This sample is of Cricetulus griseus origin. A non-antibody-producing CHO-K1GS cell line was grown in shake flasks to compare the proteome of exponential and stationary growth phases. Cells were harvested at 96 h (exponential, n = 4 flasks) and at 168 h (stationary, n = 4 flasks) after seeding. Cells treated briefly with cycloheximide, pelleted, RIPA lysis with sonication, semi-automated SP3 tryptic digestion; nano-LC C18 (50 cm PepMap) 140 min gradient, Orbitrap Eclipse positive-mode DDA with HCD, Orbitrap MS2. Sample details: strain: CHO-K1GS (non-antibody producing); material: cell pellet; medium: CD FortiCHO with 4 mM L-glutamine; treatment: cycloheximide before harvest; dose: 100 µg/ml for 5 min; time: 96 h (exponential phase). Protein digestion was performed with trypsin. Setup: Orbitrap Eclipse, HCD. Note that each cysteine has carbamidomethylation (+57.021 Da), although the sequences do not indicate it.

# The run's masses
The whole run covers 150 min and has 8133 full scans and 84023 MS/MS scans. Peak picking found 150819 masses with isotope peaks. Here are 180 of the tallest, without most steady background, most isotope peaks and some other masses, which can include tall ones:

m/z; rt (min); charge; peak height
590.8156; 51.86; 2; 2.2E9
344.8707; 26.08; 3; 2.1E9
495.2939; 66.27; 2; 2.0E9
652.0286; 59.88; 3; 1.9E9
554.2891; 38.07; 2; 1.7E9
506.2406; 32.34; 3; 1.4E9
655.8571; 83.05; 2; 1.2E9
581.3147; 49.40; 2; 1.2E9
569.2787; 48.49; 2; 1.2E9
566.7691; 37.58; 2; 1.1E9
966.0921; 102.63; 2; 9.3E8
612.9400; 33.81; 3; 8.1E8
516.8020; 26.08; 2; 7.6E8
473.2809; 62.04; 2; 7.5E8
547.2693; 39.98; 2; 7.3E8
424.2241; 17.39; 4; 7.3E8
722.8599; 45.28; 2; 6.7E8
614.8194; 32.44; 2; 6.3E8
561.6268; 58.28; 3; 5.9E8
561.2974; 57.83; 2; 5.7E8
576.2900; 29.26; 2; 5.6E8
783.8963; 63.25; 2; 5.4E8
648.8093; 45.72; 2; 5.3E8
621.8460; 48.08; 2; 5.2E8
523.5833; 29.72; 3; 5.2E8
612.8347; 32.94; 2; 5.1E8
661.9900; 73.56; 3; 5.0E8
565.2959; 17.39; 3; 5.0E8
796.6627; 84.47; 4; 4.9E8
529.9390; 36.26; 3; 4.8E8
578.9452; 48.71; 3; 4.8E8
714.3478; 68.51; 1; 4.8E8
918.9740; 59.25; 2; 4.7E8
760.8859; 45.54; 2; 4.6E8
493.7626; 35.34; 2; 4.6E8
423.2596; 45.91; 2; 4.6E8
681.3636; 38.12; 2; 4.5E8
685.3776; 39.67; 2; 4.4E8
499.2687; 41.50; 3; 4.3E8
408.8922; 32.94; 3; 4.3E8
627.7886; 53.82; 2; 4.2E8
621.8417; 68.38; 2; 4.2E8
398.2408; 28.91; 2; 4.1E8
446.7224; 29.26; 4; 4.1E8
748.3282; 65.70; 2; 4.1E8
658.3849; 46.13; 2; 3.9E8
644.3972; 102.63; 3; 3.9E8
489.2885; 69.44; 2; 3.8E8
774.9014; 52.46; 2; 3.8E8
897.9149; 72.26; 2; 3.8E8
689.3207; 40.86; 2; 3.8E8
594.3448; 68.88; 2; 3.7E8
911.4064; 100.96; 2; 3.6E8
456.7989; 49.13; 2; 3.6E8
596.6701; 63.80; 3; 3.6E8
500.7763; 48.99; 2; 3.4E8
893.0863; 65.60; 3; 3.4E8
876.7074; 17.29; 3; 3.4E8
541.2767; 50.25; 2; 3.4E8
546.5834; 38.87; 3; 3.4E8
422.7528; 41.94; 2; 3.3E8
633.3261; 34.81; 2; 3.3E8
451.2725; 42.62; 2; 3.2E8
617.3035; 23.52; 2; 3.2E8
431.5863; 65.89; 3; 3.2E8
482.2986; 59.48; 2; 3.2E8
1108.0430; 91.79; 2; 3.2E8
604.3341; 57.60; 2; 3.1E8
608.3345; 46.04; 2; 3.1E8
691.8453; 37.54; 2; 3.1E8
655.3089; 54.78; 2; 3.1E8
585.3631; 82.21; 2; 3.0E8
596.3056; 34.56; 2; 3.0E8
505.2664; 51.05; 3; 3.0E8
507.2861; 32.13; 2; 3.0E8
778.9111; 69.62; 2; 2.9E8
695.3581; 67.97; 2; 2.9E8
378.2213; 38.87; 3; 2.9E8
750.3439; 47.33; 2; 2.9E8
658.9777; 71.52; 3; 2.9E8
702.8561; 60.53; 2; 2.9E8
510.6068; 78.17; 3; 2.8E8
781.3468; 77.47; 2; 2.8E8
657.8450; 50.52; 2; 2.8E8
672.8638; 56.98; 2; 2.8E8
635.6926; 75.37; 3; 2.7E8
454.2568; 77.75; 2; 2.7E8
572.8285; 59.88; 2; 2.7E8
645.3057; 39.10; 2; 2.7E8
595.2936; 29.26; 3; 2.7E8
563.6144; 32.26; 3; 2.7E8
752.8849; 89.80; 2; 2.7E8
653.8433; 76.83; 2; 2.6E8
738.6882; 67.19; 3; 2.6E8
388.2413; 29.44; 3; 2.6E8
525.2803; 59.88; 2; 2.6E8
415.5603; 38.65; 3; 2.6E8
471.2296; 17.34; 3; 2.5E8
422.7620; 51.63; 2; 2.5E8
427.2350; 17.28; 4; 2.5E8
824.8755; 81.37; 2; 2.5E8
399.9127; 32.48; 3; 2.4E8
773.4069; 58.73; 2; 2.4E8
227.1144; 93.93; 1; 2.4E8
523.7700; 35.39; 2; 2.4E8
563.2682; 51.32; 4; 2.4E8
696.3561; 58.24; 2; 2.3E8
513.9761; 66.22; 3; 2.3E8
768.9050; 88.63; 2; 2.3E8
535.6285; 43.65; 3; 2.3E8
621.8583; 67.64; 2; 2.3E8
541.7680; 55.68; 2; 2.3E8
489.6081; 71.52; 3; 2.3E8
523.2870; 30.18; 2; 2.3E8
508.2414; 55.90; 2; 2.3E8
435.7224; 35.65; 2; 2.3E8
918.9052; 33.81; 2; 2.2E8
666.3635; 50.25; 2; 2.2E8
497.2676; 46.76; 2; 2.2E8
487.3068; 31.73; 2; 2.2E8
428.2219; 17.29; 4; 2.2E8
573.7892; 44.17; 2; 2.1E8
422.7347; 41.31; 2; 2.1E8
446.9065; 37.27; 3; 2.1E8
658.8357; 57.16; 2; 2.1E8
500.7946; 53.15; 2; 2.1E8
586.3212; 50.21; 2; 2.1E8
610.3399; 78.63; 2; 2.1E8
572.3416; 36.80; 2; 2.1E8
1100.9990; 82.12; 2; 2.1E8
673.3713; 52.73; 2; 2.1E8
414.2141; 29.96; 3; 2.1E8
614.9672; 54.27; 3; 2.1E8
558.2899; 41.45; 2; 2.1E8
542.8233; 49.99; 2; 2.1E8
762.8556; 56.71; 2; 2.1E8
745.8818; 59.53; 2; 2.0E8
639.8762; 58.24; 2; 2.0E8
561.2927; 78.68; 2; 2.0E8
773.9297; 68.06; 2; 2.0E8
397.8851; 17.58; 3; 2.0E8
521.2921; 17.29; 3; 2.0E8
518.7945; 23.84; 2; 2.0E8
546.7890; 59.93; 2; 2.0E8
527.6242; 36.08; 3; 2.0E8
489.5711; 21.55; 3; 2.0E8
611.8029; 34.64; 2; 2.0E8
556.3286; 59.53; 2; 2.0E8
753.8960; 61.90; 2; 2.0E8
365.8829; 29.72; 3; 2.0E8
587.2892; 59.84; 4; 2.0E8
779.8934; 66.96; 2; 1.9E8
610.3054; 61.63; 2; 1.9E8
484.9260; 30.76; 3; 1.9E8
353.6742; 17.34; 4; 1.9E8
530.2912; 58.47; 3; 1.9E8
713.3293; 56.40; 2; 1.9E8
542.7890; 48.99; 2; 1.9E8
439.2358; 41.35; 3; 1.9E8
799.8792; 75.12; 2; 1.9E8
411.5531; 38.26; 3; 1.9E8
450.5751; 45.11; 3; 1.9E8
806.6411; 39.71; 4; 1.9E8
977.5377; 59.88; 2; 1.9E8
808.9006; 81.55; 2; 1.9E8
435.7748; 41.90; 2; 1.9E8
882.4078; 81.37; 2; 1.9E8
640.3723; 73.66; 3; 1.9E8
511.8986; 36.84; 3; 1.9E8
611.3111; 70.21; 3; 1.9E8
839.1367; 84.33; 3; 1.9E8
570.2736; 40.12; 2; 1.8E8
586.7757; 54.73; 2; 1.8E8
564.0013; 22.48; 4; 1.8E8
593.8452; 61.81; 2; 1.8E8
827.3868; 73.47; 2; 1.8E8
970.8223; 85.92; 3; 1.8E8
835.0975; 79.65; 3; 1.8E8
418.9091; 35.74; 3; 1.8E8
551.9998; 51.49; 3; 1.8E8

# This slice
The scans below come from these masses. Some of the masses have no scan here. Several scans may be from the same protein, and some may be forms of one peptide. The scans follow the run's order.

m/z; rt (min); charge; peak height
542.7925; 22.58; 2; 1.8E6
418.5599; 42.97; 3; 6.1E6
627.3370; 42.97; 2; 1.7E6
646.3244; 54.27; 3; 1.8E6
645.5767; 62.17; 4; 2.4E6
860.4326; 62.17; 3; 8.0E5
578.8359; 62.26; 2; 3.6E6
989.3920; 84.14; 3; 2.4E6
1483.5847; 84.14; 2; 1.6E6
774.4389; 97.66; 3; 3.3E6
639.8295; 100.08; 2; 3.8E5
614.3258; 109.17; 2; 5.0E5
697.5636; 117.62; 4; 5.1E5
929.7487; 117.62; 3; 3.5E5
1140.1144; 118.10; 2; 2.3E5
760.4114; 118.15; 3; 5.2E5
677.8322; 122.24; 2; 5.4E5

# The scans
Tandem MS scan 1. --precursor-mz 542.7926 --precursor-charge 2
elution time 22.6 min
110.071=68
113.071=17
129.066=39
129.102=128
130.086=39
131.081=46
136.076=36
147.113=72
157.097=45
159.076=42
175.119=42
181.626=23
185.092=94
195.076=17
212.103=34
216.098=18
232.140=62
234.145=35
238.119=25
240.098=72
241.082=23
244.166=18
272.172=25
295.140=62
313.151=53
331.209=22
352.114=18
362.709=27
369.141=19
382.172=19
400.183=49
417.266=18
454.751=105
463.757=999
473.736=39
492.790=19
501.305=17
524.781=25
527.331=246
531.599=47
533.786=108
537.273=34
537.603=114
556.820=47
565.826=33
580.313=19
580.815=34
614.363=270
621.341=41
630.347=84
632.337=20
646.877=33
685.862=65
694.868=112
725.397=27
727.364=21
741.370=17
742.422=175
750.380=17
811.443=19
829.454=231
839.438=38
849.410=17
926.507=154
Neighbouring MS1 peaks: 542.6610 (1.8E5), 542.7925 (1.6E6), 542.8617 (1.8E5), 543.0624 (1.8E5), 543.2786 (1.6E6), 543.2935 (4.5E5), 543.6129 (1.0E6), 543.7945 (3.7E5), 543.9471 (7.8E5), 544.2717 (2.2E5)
Putative IDs: {"GTPSQSPVVGR": 0.99}
Protein: Arf-GAP domain and FG repeat-containing protein 1 (Agfg1, A0A8C2MY95)
Annotation: 175.119 (y1); 232.140 (y2); 331.209 (y3); 527.331 (y5); 614.363 (y6); 742.422 (y7); 829.454 (y8); 926.507 (y9); 463.757 (y9^2); 159.076 (b2); 725.397 (y7-NH3); 362.709 (y7-H2O^2); 811.443 (y8-H2O); 454.751 (y9-H2O^2); 238.119 (b3-H2O); 131.081 (a2); 533.786 (precursor-H2O^2); 129.102 (int. VG-CO); 157.097 (int. VG); 185.092 (int. PS); 216.098 (int. SQ); 295.140 (int. PSQ-H2O); 313.151 (int. PSQ); 400.183 (int. PSQS)

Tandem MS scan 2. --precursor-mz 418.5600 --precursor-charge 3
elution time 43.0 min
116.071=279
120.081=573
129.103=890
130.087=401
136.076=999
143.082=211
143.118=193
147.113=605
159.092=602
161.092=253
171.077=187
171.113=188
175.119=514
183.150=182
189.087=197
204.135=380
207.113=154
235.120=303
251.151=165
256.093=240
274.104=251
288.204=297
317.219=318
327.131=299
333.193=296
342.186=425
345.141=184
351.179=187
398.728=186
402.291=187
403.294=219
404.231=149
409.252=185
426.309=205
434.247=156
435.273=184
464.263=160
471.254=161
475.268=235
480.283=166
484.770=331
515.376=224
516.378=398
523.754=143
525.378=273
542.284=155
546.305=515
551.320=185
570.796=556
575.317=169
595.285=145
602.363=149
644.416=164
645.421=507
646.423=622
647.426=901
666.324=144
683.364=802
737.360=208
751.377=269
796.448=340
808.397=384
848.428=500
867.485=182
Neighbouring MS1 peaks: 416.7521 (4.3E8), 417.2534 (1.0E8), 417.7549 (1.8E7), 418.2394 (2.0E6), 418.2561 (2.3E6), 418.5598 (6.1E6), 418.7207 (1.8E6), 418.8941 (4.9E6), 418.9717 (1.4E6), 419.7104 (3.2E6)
Putative IDs: {"LGDTALHAAAWK": 0.99}
Protein: Osteoclast-stimulating factor 1 (Ostf1, G3ICW1)
Annotation: 147.113 (y1); 333.193 (y2); 404.231 (y3); 475.268 (y4); 546.305 (y5); 683.364 (y6); 342.186 (y6^2); 796.448 (y7); 398.728 (y7^2); 867.485 (y8); 434.247 (y8^2); 484.770 (y9^2); 542.284 (y10^2); 570.796 (y11^2); 171.113 (b2); 129.103 (y1-H2O); 130.087 (y1-NH3); 143.118 (a2); 256.093 (int. GDT-H2O); 274.104 (int. GDT); 345.141 (int. GDTA); 351.179 (int. HAAA); 159.092 (Imm-W)

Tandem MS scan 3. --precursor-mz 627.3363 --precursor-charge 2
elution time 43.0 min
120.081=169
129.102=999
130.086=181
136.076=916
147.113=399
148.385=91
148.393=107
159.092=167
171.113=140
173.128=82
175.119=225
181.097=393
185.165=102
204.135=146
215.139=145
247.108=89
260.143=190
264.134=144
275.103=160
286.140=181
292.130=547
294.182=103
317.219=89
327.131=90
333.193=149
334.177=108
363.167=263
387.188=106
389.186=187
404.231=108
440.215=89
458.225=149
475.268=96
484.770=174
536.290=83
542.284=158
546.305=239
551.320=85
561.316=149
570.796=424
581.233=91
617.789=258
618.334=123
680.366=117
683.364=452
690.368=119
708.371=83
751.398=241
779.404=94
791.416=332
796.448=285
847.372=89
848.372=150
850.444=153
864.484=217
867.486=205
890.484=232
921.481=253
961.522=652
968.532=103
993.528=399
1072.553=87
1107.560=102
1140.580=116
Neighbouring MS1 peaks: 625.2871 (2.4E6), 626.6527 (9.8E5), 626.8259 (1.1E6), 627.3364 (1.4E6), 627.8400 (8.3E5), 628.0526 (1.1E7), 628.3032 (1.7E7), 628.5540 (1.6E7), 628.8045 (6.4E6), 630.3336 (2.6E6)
The same neutral mass as scan 2, at another charge and at about the same time. The peaks in common include scan 2's y4, y5, y6, y7, y8, y9^2, y10^2 and y11^2.
Putative IDs: {"LGDTALHAAAWK": 0.99}
Protein: Osteoclast-stimulating factor 1 (Ostf1, G3ICW1)
Annotation: 147.113 (y1); 333.193 (y2); 404.231 (y3); 475.268 (y4); 546.305 (y5); 683.364 (y6); 796.448 (y7); 867.486 (y8); 968.532 (y9); 484.770 (y9^2); 542.284 (y10^2); 1140.580 (y11); 570.796 (y11^2); 171.113 (b2); 286.140 (b3); 387.188 (b4); 458.225 (b5); 708.371 (b7); 779.404 (b8); 850.444 (b9); 921.481 (b10); 1107.560 (b11); 129.102 (y1-H2O); 130.086 (y1-NH3); 440.215 (b5-H2O); 618.334 (precursor-H2O^2); 159.092 (Imm-W)

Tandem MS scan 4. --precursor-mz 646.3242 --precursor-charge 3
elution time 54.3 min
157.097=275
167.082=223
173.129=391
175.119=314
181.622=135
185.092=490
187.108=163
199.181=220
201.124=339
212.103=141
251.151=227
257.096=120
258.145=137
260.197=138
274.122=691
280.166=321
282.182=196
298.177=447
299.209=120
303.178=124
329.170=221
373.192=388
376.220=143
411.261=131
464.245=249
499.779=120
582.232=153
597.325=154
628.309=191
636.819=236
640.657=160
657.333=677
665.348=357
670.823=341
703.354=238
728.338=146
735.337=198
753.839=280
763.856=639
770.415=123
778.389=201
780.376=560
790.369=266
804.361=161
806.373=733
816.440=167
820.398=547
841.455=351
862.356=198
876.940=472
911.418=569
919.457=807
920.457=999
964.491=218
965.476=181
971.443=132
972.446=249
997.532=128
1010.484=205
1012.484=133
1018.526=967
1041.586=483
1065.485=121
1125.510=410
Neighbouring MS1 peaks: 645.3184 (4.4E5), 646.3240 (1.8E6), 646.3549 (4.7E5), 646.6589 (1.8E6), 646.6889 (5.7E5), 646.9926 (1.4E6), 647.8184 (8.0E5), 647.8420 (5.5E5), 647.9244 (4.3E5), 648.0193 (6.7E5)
Putative IDs: {"PSLLADSKDVMDSTTTQK": 0.99}
Protein: Pre-mRNA-processing-splicing factor 8 (Prpf8, A0A9J7GDA7)
Annotation: 376.220 (y3); 665.348 (y6); 780.376 (y7); 911.418 (y8); 1010.484 (y9); 1125.510 (y10); 670.823 (y12^2); 728.338 (y13^2); 763.856 (y14^2); 820.398 (y15^2); 876.940 (y16^2); 920.457 (y17^2); 185.092 (b2); 298.177 (b3); 411.261 (b4); 597.325 (b6); 464.245 (b9^2); 636.819 (b12^2); 258.145 (y2-NH3); 167.082 (b2-H2O); 280.166 (b3-H2O); 157.097 (a2); 173.129 (int. SL-CO); 201.124 (int. SL)

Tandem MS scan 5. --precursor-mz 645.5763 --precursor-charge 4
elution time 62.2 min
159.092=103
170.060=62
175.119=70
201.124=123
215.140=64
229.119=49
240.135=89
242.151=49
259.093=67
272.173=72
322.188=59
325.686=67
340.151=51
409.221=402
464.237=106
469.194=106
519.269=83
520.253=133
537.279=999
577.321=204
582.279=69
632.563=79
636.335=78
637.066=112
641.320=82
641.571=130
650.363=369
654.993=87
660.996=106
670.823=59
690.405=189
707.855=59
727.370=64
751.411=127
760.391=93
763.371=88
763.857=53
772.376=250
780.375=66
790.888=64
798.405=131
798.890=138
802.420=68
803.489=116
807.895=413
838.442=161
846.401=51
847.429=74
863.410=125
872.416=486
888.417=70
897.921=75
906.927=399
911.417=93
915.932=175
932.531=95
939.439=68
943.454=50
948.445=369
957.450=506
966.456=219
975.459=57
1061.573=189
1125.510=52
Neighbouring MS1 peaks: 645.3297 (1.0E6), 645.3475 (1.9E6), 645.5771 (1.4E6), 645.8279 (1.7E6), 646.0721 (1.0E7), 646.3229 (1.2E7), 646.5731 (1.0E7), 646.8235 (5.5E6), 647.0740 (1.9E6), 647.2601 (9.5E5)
Relative to scan 4, this peptide measures about 642.33 Da heavier. Shared peaks include that scan's y7, y8, y10, y12^2 and y14^2.
Putative IDs: {"WNVSRPSLLADSKDVMDSTTTQK": 0.90}
Protein: Pre-mRNA-processing-splicing factor 8 (Prpf8, A0A9J7GDA7)
Annotation: 780.375 (y7); 911.417 (y8); 1125.510 (y10); 670.823 (y12^2); 763.857 (y14^2); 727.370 (y20^3); 760.391 (y21^3); 798.405 (y22^3); 641.320 (precursor-NH3^4); 159.092 (Imm-W); 641.571 (precursor-NH3^4 M+1)
Further peaks fit a co-eluting peptide: EKLQEEMLQREEAESTLQSFR (4+, m/z 646.07): 175.119 (y1); 322.188 (y2); 409.221 (y3); 537.279 (y4); 650.363 (y5); 751.411 (y6); 838.442 (y7); 888.417 (b7)

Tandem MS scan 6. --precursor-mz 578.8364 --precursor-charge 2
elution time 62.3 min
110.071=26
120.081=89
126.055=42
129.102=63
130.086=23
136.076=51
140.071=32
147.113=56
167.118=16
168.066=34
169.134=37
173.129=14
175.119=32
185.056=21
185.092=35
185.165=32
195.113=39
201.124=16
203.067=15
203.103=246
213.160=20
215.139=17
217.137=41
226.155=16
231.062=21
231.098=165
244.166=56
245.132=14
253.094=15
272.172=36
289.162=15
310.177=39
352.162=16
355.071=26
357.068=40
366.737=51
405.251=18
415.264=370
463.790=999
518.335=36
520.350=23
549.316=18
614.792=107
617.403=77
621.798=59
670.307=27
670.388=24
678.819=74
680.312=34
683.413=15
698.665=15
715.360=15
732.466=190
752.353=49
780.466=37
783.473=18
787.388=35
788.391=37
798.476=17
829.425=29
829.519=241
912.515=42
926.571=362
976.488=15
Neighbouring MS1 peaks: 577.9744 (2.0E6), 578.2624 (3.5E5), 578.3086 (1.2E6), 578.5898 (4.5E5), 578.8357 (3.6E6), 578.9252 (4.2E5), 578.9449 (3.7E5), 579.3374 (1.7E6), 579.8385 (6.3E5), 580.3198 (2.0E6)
Putative IDs: {"TEPPPLLVYK": 0.99}
Protein: Pre-mRNA-processing-splicing factor 8 (Prpf8, A0A9J7GDA7)
Annotation: 147.113 (y1); 310.177 (y2); 732.466 (y6); 366.737 (y6^2); 829.519 (y7); 415.264 (y7^2); 926.571 (y8); 463.790 (y8^2); 231.098 (b2); 129.102 (y1-H2O); 130.086 (y1-NH3); 203.103 (a2); 167.118 (int. PP-CO); 185.165 (int. LV-CO); 195.113 (int. PP); 213.160 (int. LV); 405.251 (int. PPPL); 518.335 (int. PPPLL); 520.350 (int. PPLLV); 617.403 (int. PPPLLV); 683.413 (int. PPLLVY); 136.076 (Imm-Y)

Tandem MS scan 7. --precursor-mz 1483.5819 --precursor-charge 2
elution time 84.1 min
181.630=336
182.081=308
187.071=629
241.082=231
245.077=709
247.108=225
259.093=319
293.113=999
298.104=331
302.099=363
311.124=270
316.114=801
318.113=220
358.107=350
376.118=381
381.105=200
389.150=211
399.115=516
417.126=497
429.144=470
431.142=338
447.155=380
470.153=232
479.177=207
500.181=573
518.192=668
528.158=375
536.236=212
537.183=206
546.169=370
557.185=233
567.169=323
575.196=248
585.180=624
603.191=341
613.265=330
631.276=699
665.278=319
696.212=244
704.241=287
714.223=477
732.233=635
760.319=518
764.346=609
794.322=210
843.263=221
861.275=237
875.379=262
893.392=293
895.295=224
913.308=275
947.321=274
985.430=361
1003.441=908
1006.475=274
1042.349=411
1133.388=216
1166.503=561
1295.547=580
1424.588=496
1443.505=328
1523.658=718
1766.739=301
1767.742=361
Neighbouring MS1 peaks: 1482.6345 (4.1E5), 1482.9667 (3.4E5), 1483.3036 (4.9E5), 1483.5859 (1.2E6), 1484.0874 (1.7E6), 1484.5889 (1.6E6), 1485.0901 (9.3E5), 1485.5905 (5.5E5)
Putative IDs: {"EDMAALEKDYEEVGADSAEGDDEGEEY": 0.99}
Protein: Tubulin alpha-1C chain (TUBA1C, P68365)
Annotation: 182.081 (y1); 311.124 (y2); 913.308 (y8); 1042.349 (y9); 1443.505 (y14); 245.077 (b2); 376.118 (b3); 447.155 (b4); 518.192 (b5); 631.276 (b6); 760.319 (b7); 1003.441 (b9); 1166.503 (b10); 1295.547 (b11); 1424.588 (b12); 1523.658 (b13); 1766.739 (b16); 293.113 (y2-H2O); 479.177 (y4-H2O); 895.295 (y8-H2O); 358.107 (b3-H2O); 429.144 (b4-H2O); 500.181 (b5-H2O); 613.265 (b6-H2O); 985.430 (b9-H2O); 187.071 (int. AD); 241.082 (int. EE-H2O); 259.093 (int. EE); 298.104 (int. EGE-H2O); 302.099 (int. EGD); 316.114 (int. EGE); 318.113 (int. DMA); 389.150 (int. DMAA); 417.126 (int. EGDD); 431.142 (int. DEGE); 536.236 (int. EKDY); 537.183 (int. DYEE); 1767.742 (b16 M+1)

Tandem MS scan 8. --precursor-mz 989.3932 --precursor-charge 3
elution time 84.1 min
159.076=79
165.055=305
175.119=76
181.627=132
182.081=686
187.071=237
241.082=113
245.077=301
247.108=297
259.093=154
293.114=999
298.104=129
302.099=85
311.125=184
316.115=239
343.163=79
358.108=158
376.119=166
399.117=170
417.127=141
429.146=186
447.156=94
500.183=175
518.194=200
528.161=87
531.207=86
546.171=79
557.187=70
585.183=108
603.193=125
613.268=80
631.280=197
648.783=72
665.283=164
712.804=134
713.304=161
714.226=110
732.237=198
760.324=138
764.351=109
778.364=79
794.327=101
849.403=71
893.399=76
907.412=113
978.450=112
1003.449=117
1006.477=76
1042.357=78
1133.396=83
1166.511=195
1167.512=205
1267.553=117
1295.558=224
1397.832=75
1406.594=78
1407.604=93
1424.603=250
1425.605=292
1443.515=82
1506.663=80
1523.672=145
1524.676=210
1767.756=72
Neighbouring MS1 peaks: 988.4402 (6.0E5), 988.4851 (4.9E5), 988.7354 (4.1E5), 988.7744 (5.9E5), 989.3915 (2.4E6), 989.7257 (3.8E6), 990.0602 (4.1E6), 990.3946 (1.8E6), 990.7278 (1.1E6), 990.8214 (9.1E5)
Same neutral mass as scan 7, at another charge and at about the same time. Recurring here: that scan's b10, b11, b12, b13, y1, y2, y9 and y14.
Putative IDs: {"EDMAALEKDYEEVGADSAEGDDEGEEY": 0.99}
Protein: Tubulin alpha-1C chain (TUBA1C, P68365)
Annotation: 182.081 (y1); 311.125 (y2); 1042.357 (y9); 1443.515 (y14); 245.077 (b2); 376.119 (b3); 447.156 (b4); 518.194 (b5); 631.280 (b6); 760.324 (b7); 1003.449 (b9); 1166.511 (b10); 1295.558 (b11); 1424.603 (b12); 712.804 (b12^2); 1523.672 (b13); 293.114 (y2-H2O); 358.108 (b3-H2O); 429.146 (b4-H2O); 500.183 (b5-H2O); 613.268 (b6-H2O); 1406.594 (b12-H2O); 1506.663 (b13-NH3); 1267.553 (a11); 159.076 (int. SA); 187.071 (int. AD); 241.082 (int. EE-H2O); 259.093 (int. EE); 298.104 (int. EGE-H2O); 302.099 (int. EGD); 316.115 (int. EGE); 343.163 (int. VGAD); 417.127 (int. EGDD); 713.304 (b12^2 M+1); 1167.512 (b10 M+1); 1407.604 (b12-H2O M+1); 1425.605 (b12 M+1); 1524.676 (b13 M+1)

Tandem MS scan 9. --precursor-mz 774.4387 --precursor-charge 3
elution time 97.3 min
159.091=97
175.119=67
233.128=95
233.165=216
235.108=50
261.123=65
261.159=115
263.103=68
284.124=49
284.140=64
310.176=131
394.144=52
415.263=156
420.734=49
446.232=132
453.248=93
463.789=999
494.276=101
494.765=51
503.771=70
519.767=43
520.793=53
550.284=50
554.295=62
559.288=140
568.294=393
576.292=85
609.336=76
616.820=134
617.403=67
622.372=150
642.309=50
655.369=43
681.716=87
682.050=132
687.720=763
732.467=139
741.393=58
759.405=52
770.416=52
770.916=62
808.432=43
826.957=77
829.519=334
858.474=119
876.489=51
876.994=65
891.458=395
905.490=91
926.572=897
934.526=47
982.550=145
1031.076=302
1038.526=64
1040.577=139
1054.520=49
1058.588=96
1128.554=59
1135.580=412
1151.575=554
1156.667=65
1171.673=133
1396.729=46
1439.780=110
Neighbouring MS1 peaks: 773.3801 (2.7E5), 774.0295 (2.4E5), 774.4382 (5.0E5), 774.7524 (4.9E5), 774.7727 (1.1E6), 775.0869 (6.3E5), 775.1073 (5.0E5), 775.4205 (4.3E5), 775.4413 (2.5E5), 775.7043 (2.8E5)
Relative to scan 6, this peptide measures about 1164.64 Da heavier. The peaks in common include that scan's y2, y6, y7, y7^2, y8 and y8^2.
Putative IDs: {"LFPPWIKPADTEPPPLLVYK": 0.90}
Protein: Pre-mRNA-processing-splicing factor 8 (Prpf8, A0A9J7GDA7)
Annotation: 310.176 (y2); 732.467 (y6); 829.519 (y7); 415.263 (y7^2); 926.572 (y8); 463.789 (y8^2); 1156.667 (y10); 1439.780 (y13); 982.550 (y17^2); 655.369 (y17^3); 1031.076 (y18^2); 687.720 (y18^3); 261.159 (b2); 233.165 (a2); 284.124 (int. PAD); 494.276 (int. PPWI); 617.403 (int. PPPLLV); 622.372 (int. PPWIK); 159.091 (Imm-W)
Further peaks fit a co-eluting peptide: KVEPFASVISLPYPFASEVNK (3+, m/z 774.75): 759.405 (b7); 858.474 (b8); 891.458 (y8); 1054.520 (y9); 1058.588 (b10); 1151.575 (y10); 1171.673 (b11)

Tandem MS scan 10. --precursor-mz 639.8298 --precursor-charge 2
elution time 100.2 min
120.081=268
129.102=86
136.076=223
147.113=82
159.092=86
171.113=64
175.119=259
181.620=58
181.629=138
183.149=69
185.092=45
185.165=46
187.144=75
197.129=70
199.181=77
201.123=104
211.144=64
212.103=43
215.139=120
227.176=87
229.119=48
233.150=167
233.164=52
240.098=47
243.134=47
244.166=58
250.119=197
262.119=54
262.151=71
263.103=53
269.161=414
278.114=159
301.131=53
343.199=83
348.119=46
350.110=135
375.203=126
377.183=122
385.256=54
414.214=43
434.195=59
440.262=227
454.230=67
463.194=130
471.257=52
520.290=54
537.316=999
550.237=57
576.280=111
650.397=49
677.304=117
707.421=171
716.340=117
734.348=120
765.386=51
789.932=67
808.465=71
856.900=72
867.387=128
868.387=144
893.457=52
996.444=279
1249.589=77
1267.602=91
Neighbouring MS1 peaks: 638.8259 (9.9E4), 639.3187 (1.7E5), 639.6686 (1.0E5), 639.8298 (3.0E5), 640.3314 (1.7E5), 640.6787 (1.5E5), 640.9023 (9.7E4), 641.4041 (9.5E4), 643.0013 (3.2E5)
Putative IDs: unassigned

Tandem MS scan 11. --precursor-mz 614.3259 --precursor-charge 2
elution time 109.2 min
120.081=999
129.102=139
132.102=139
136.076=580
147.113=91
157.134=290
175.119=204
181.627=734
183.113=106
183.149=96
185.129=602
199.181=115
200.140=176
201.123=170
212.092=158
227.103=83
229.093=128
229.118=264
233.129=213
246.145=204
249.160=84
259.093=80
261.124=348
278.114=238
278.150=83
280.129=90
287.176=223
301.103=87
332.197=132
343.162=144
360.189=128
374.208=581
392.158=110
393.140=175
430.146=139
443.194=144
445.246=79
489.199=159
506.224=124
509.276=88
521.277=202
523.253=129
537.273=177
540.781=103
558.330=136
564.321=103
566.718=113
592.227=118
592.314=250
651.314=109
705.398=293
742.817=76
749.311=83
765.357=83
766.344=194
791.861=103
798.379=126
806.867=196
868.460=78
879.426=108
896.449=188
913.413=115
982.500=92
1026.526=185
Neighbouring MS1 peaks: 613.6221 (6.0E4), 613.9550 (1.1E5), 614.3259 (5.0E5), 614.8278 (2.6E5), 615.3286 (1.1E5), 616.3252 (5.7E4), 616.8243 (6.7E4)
Putative IDs: {"IAFPYLYNNL": 0.99}
Protein: Pre-mRNA-processing-splicing factor 8 (Prpf8, A0A9J7GDA7)
Annotation: 132.102 (y1); 246.145 (y2); 360.189 (y3); 523.253 (y4); 896.449 (y7); 185.129 (b2); 332.197 (b3); 592.314 (b5); 705.398 (b6); 868.460 (b7); 982.500 (b8); 229.118 (y2-NH3); 343.162 (y3-NH3); 506.224 (y4-NH3); 879.426 (y7-NH3); 157.134 (a2); 564.321 (a5); 374.208 (int. PYL); 392.158 (int. YNN); 521.277 (int. FPYL); 537.273 (int. PYLY); 651.314 (int. PYLYN); 765.357 (int. PYLYNN); 120.081 (Imm-F); 136.076 (Imm-Y)

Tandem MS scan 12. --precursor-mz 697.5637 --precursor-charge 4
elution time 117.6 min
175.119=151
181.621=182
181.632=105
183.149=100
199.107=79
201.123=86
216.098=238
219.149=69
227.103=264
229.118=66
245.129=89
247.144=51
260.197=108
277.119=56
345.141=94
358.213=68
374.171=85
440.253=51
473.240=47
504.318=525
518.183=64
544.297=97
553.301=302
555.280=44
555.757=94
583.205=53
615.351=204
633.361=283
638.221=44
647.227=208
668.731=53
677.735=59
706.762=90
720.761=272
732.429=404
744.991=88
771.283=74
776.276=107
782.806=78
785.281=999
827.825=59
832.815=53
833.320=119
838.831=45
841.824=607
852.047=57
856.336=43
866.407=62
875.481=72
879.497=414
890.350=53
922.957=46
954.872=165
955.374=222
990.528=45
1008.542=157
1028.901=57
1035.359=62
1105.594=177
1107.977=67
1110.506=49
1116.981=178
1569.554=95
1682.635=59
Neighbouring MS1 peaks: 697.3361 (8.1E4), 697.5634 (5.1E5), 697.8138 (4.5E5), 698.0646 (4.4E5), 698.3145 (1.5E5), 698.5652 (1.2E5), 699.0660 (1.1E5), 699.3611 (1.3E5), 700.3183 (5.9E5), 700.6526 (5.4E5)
Putative IDs: {"SQEPLPDDDEEFELPEFVEPFLK and a calcium ion in place of two protons (+37.947 Da), position not fixed by the fragments": 0.90}
Protein: Pre-mRNA-processing-splicing factor 8 (Prpf8, A0A9J7GDA7)
Annotation: 260.197 (y2); 504.318 (y4); 633.361 (y5); 732.429 (y6); 879.497 (y7); 440.253 (y7^2); 1008.542 (y8); 1105.594 (y9); 553.301 (y9^2); 1116.981 (y18^2); 216.098 (b2); 345.141 (b3); 555.280 (b5); 1035.359 (b9); 1569.554 (b13); 1682.635 (b14); 615.351 (y5-H2O); 990.528 (y8-H2O); 544.297 (y9-H2O^2); 1107.977 (y18-H2O^2); 358.213 (int. PFL); 374.171 (int. PEF); 473.240 (int. PEFV)

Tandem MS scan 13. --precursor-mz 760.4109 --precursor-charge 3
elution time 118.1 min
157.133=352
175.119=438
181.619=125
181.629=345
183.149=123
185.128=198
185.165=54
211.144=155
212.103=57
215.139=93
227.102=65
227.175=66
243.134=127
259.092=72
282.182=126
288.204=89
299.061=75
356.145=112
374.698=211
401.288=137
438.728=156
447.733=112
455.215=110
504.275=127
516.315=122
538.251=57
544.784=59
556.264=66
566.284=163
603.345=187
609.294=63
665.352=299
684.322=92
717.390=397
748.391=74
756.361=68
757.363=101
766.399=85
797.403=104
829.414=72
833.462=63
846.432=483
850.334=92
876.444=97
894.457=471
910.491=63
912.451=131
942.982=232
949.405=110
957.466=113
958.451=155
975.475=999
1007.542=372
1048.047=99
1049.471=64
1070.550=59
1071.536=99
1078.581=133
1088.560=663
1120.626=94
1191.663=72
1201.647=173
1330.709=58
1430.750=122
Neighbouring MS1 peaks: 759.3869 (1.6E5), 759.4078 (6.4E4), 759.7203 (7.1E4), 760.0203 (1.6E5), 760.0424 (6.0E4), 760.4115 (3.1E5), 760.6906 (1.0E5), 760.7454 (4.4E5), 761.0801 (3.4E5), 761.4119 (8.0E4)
Putative IDs: {"AIPLPEEVTQILEENSDLIR": 0.99}
Protein: Elongation factor-like GTPase 1 (Efl1, A0A9J7FRL8)
Annotation: 175.119 (y1); 288.204 (y2); 401.288 (y3); 516.315 (y4); 603.345 (y5); 717.390 (y6); 846.432 (y7); 975.475 (y8); 1088.560 (y9); 544.784 (y9^2); 1201.647 (y10); 665.352 (y11^2); 1430.750 (y12); 894.457 (y15^2); 942.982 (y16^2); 1048.047 (y18^2); 185.128 (b2); 282.182 (b3); 1078.581 (b10); 1191.663 (b11); 829.414 (y7-NH3); 957.466 (y8-H2O); 958.451 (y8-NH3); 1070.550 (y9-H2O); 1071.536 (y9-NH3); 157.133 (a2); 183.149 (int. IP-CO); 211.144 (int. IP); 215.139 (int. LE-CO); 227.102 (int. PE); 227.175 (int. IL); 243.134 (int. LE); 259.092 (int. EE); 356.145 (int. PEE); 455.215 (int. PEEV); 556.264 (int. PEEVT); 566.284 (int. PLPEE); 684.322 (int. PEEVTQ)

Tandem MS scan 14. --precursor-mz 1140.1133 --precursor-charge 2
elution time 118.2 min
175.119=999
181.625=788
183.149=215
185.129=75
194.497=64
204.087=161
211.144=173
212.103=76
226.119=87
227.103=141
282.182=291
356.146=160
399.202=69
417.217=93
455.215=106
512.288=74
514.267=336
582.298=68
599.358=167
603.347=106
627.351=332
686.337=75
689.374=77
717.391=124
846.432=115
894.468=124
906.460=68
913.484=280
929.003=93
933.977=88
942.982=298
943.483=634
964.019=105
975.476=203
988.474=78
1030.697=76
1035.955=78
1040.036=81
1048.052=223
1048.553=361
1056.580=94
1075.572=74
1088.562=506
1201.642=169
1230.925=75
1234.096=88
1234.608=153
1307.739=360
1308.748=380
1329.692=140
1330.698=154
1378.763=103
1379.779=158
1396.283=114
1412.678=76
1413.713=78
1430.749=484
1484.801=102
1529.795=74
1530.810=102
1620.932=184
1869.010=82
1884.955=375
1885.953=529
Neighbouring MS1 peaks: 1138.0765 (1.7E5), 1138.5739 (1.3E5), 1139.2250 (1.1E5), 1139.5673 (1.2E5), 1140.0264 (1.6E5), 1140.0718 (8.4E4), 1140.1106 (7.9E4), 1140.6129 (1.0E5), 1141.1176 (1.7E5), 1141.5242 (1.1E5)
The same neutral mass as scan 13, in a different charge state and at about the same time. Recurring here: that scan's y6, y7, y8, y9, y10, y12, y16^2 and y18^2.
Putative IDs: {"AIPLPEEVTQILEENSDLIR": 0.99}
Protein: Elongation factor-like GTPase 1 (Efl1, A0A9J7FRL8)
Annotation: 175.119 (y1); 603.347 (y5); 717.391 (y6); 846.432 (y7); 975.476 (y8); 1088.562 (y9); 1201.642 (y10); 1329.692 (y11); 1430.749 (y12); 1884.955 (y16); 942.982 (y16^2); 1048.052 (y18^2); 185.129 (b2); 282.182 (b3); 1413.713 (y12-NH3); 933.977 (y16-H2O^2); 356.146 (int. PEE); 455.215 (int. PEEV); 943.483 (y16^2 M+1); 1048.553 (y18^2 M+1); 1330.698 (y11 M+1); 1885.953 (y16 M+1)

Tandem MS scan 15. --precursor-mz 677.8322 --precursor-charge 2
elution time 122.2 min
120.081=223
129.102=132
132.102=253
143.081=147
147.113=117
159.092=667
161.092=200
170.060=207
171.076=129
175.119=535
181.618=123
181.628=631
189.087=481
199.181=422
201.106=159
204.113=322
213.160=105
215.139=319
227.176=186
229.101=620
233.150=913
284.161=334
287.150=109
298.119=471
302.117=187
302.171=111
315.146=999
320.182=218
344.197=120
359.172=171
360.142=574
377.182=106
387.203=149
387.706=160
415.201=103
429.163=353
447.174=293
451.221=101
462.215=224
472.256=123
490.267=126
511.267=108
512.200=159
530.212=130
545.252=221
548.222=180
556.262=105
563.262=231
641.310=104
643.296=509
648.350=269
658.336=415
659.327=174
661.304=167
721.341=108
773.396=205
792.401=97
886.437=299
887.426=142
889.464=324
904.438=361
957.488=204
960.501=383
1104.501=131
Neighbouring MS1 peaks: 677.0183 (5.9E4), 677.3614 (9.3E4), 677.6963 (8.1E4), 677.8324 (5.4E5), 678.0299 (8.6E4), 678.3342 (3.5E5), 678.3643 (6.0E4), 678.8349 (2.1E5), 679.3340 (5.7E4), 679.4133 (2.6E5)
Putative IDs: {"WQFTLPMMSTL": 0.99}
Protein: Pre-mRNA-processing-splicing factor 8 (Prpf8, A0A9J7GDA7)
Annotation: 132.102 (y1); 233.150 (y2); 320.182 (y3); 451.221 (y4); 792.401 (y7); 315.146 (b2); 462.215 (b3); 563.262 (b4); 773.396 (b6); 904.438 (b7); 215.139 (y2-H2O); 302.171 (y3-H2O); 661.304 (y6-H2O); 298.119 (b2-NH3); 545.252 (b4-H2O); 658.336 (b5-H2O); 886.437 (b7-H2O); 1104.501 (b9-H2O); 287.150 (a2); 161.092 (int. ST-CO); 171.076 (int. ST-H2O); 189.087 (int. ST); 201.106 (int. PM-CO); 229.101 (int. PM); 359.172 (int. QFT-H2O); 360.142 (int. PMM); 377.182 (int. QFT); 447.174 (int. PMMS); 490.267 (int. QFTL); 548.222 (int. PMMST); 120.081 (Imm-F); 159.092 (Imm-W)

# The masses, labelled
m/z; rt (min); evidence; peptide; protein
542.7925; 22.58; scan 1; GTPSQSPVVGR; Agfg1
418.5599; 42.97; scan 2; LGDTALHAAAWK; Ostf1
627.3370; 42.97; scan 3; LGDTALHAAAWK; Ostf1
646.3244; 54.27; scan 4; PSLLADSKDVMDSTTTQK; Prpf8
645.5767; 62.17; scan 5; WNVSRPSLLADSKDVMDSTTTQK; Prpf8
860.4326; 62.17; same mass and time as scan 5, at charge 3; WNVSRPSLLADSKDVMDSTTTQK; Prpf8
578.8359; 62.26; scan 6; TEPPPLLVYK; Prpf8
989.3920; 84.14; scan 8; EDMAALEKDYEEVGADSAEGDDEGEEY; TUBA1C
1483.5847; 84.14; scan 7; EDMAALEKDYEEVGADSAEGDDEGEEY; TUBA1C
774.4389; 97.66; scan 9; LFPPWIKPADTEPPPLLVYK; Prpf8
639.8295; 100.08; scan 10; not assigned; -
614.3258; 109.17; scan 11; IAFPYLYNNL; Prpf8
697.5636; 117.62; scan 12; SQEPLPDDDEEFELPEFVEPFLK and a calcium ion in place of two protons (+37.947 Da), position not fixed by the fragments; Prpf8
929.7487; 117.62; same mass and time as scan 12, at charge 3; SQEPLPDDDEEFELPEFVEPFLK plus a calcium ion in place of two protons (+37.947 Da), site not determined; Prpf8
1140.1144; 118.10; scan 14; AIPLPEEVTQILEENSDLIR; Efl1
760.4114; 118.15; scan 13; AIPLPEEVTQILEENSDLIR; Efl1
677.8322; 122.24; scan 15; WQFTLPMMSTL; Prpf8

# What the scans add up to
- Scans 4, 5, 6, 9, 11, 12 and 15: 7 peptides of Pre-mRNA-processing-splicing factor 8 (Prpf8, A0A9J7GDA7). These scans cover residues 228-238, 314-323, 367-389, 935-954 and 1637-1659 of its 2335 residues.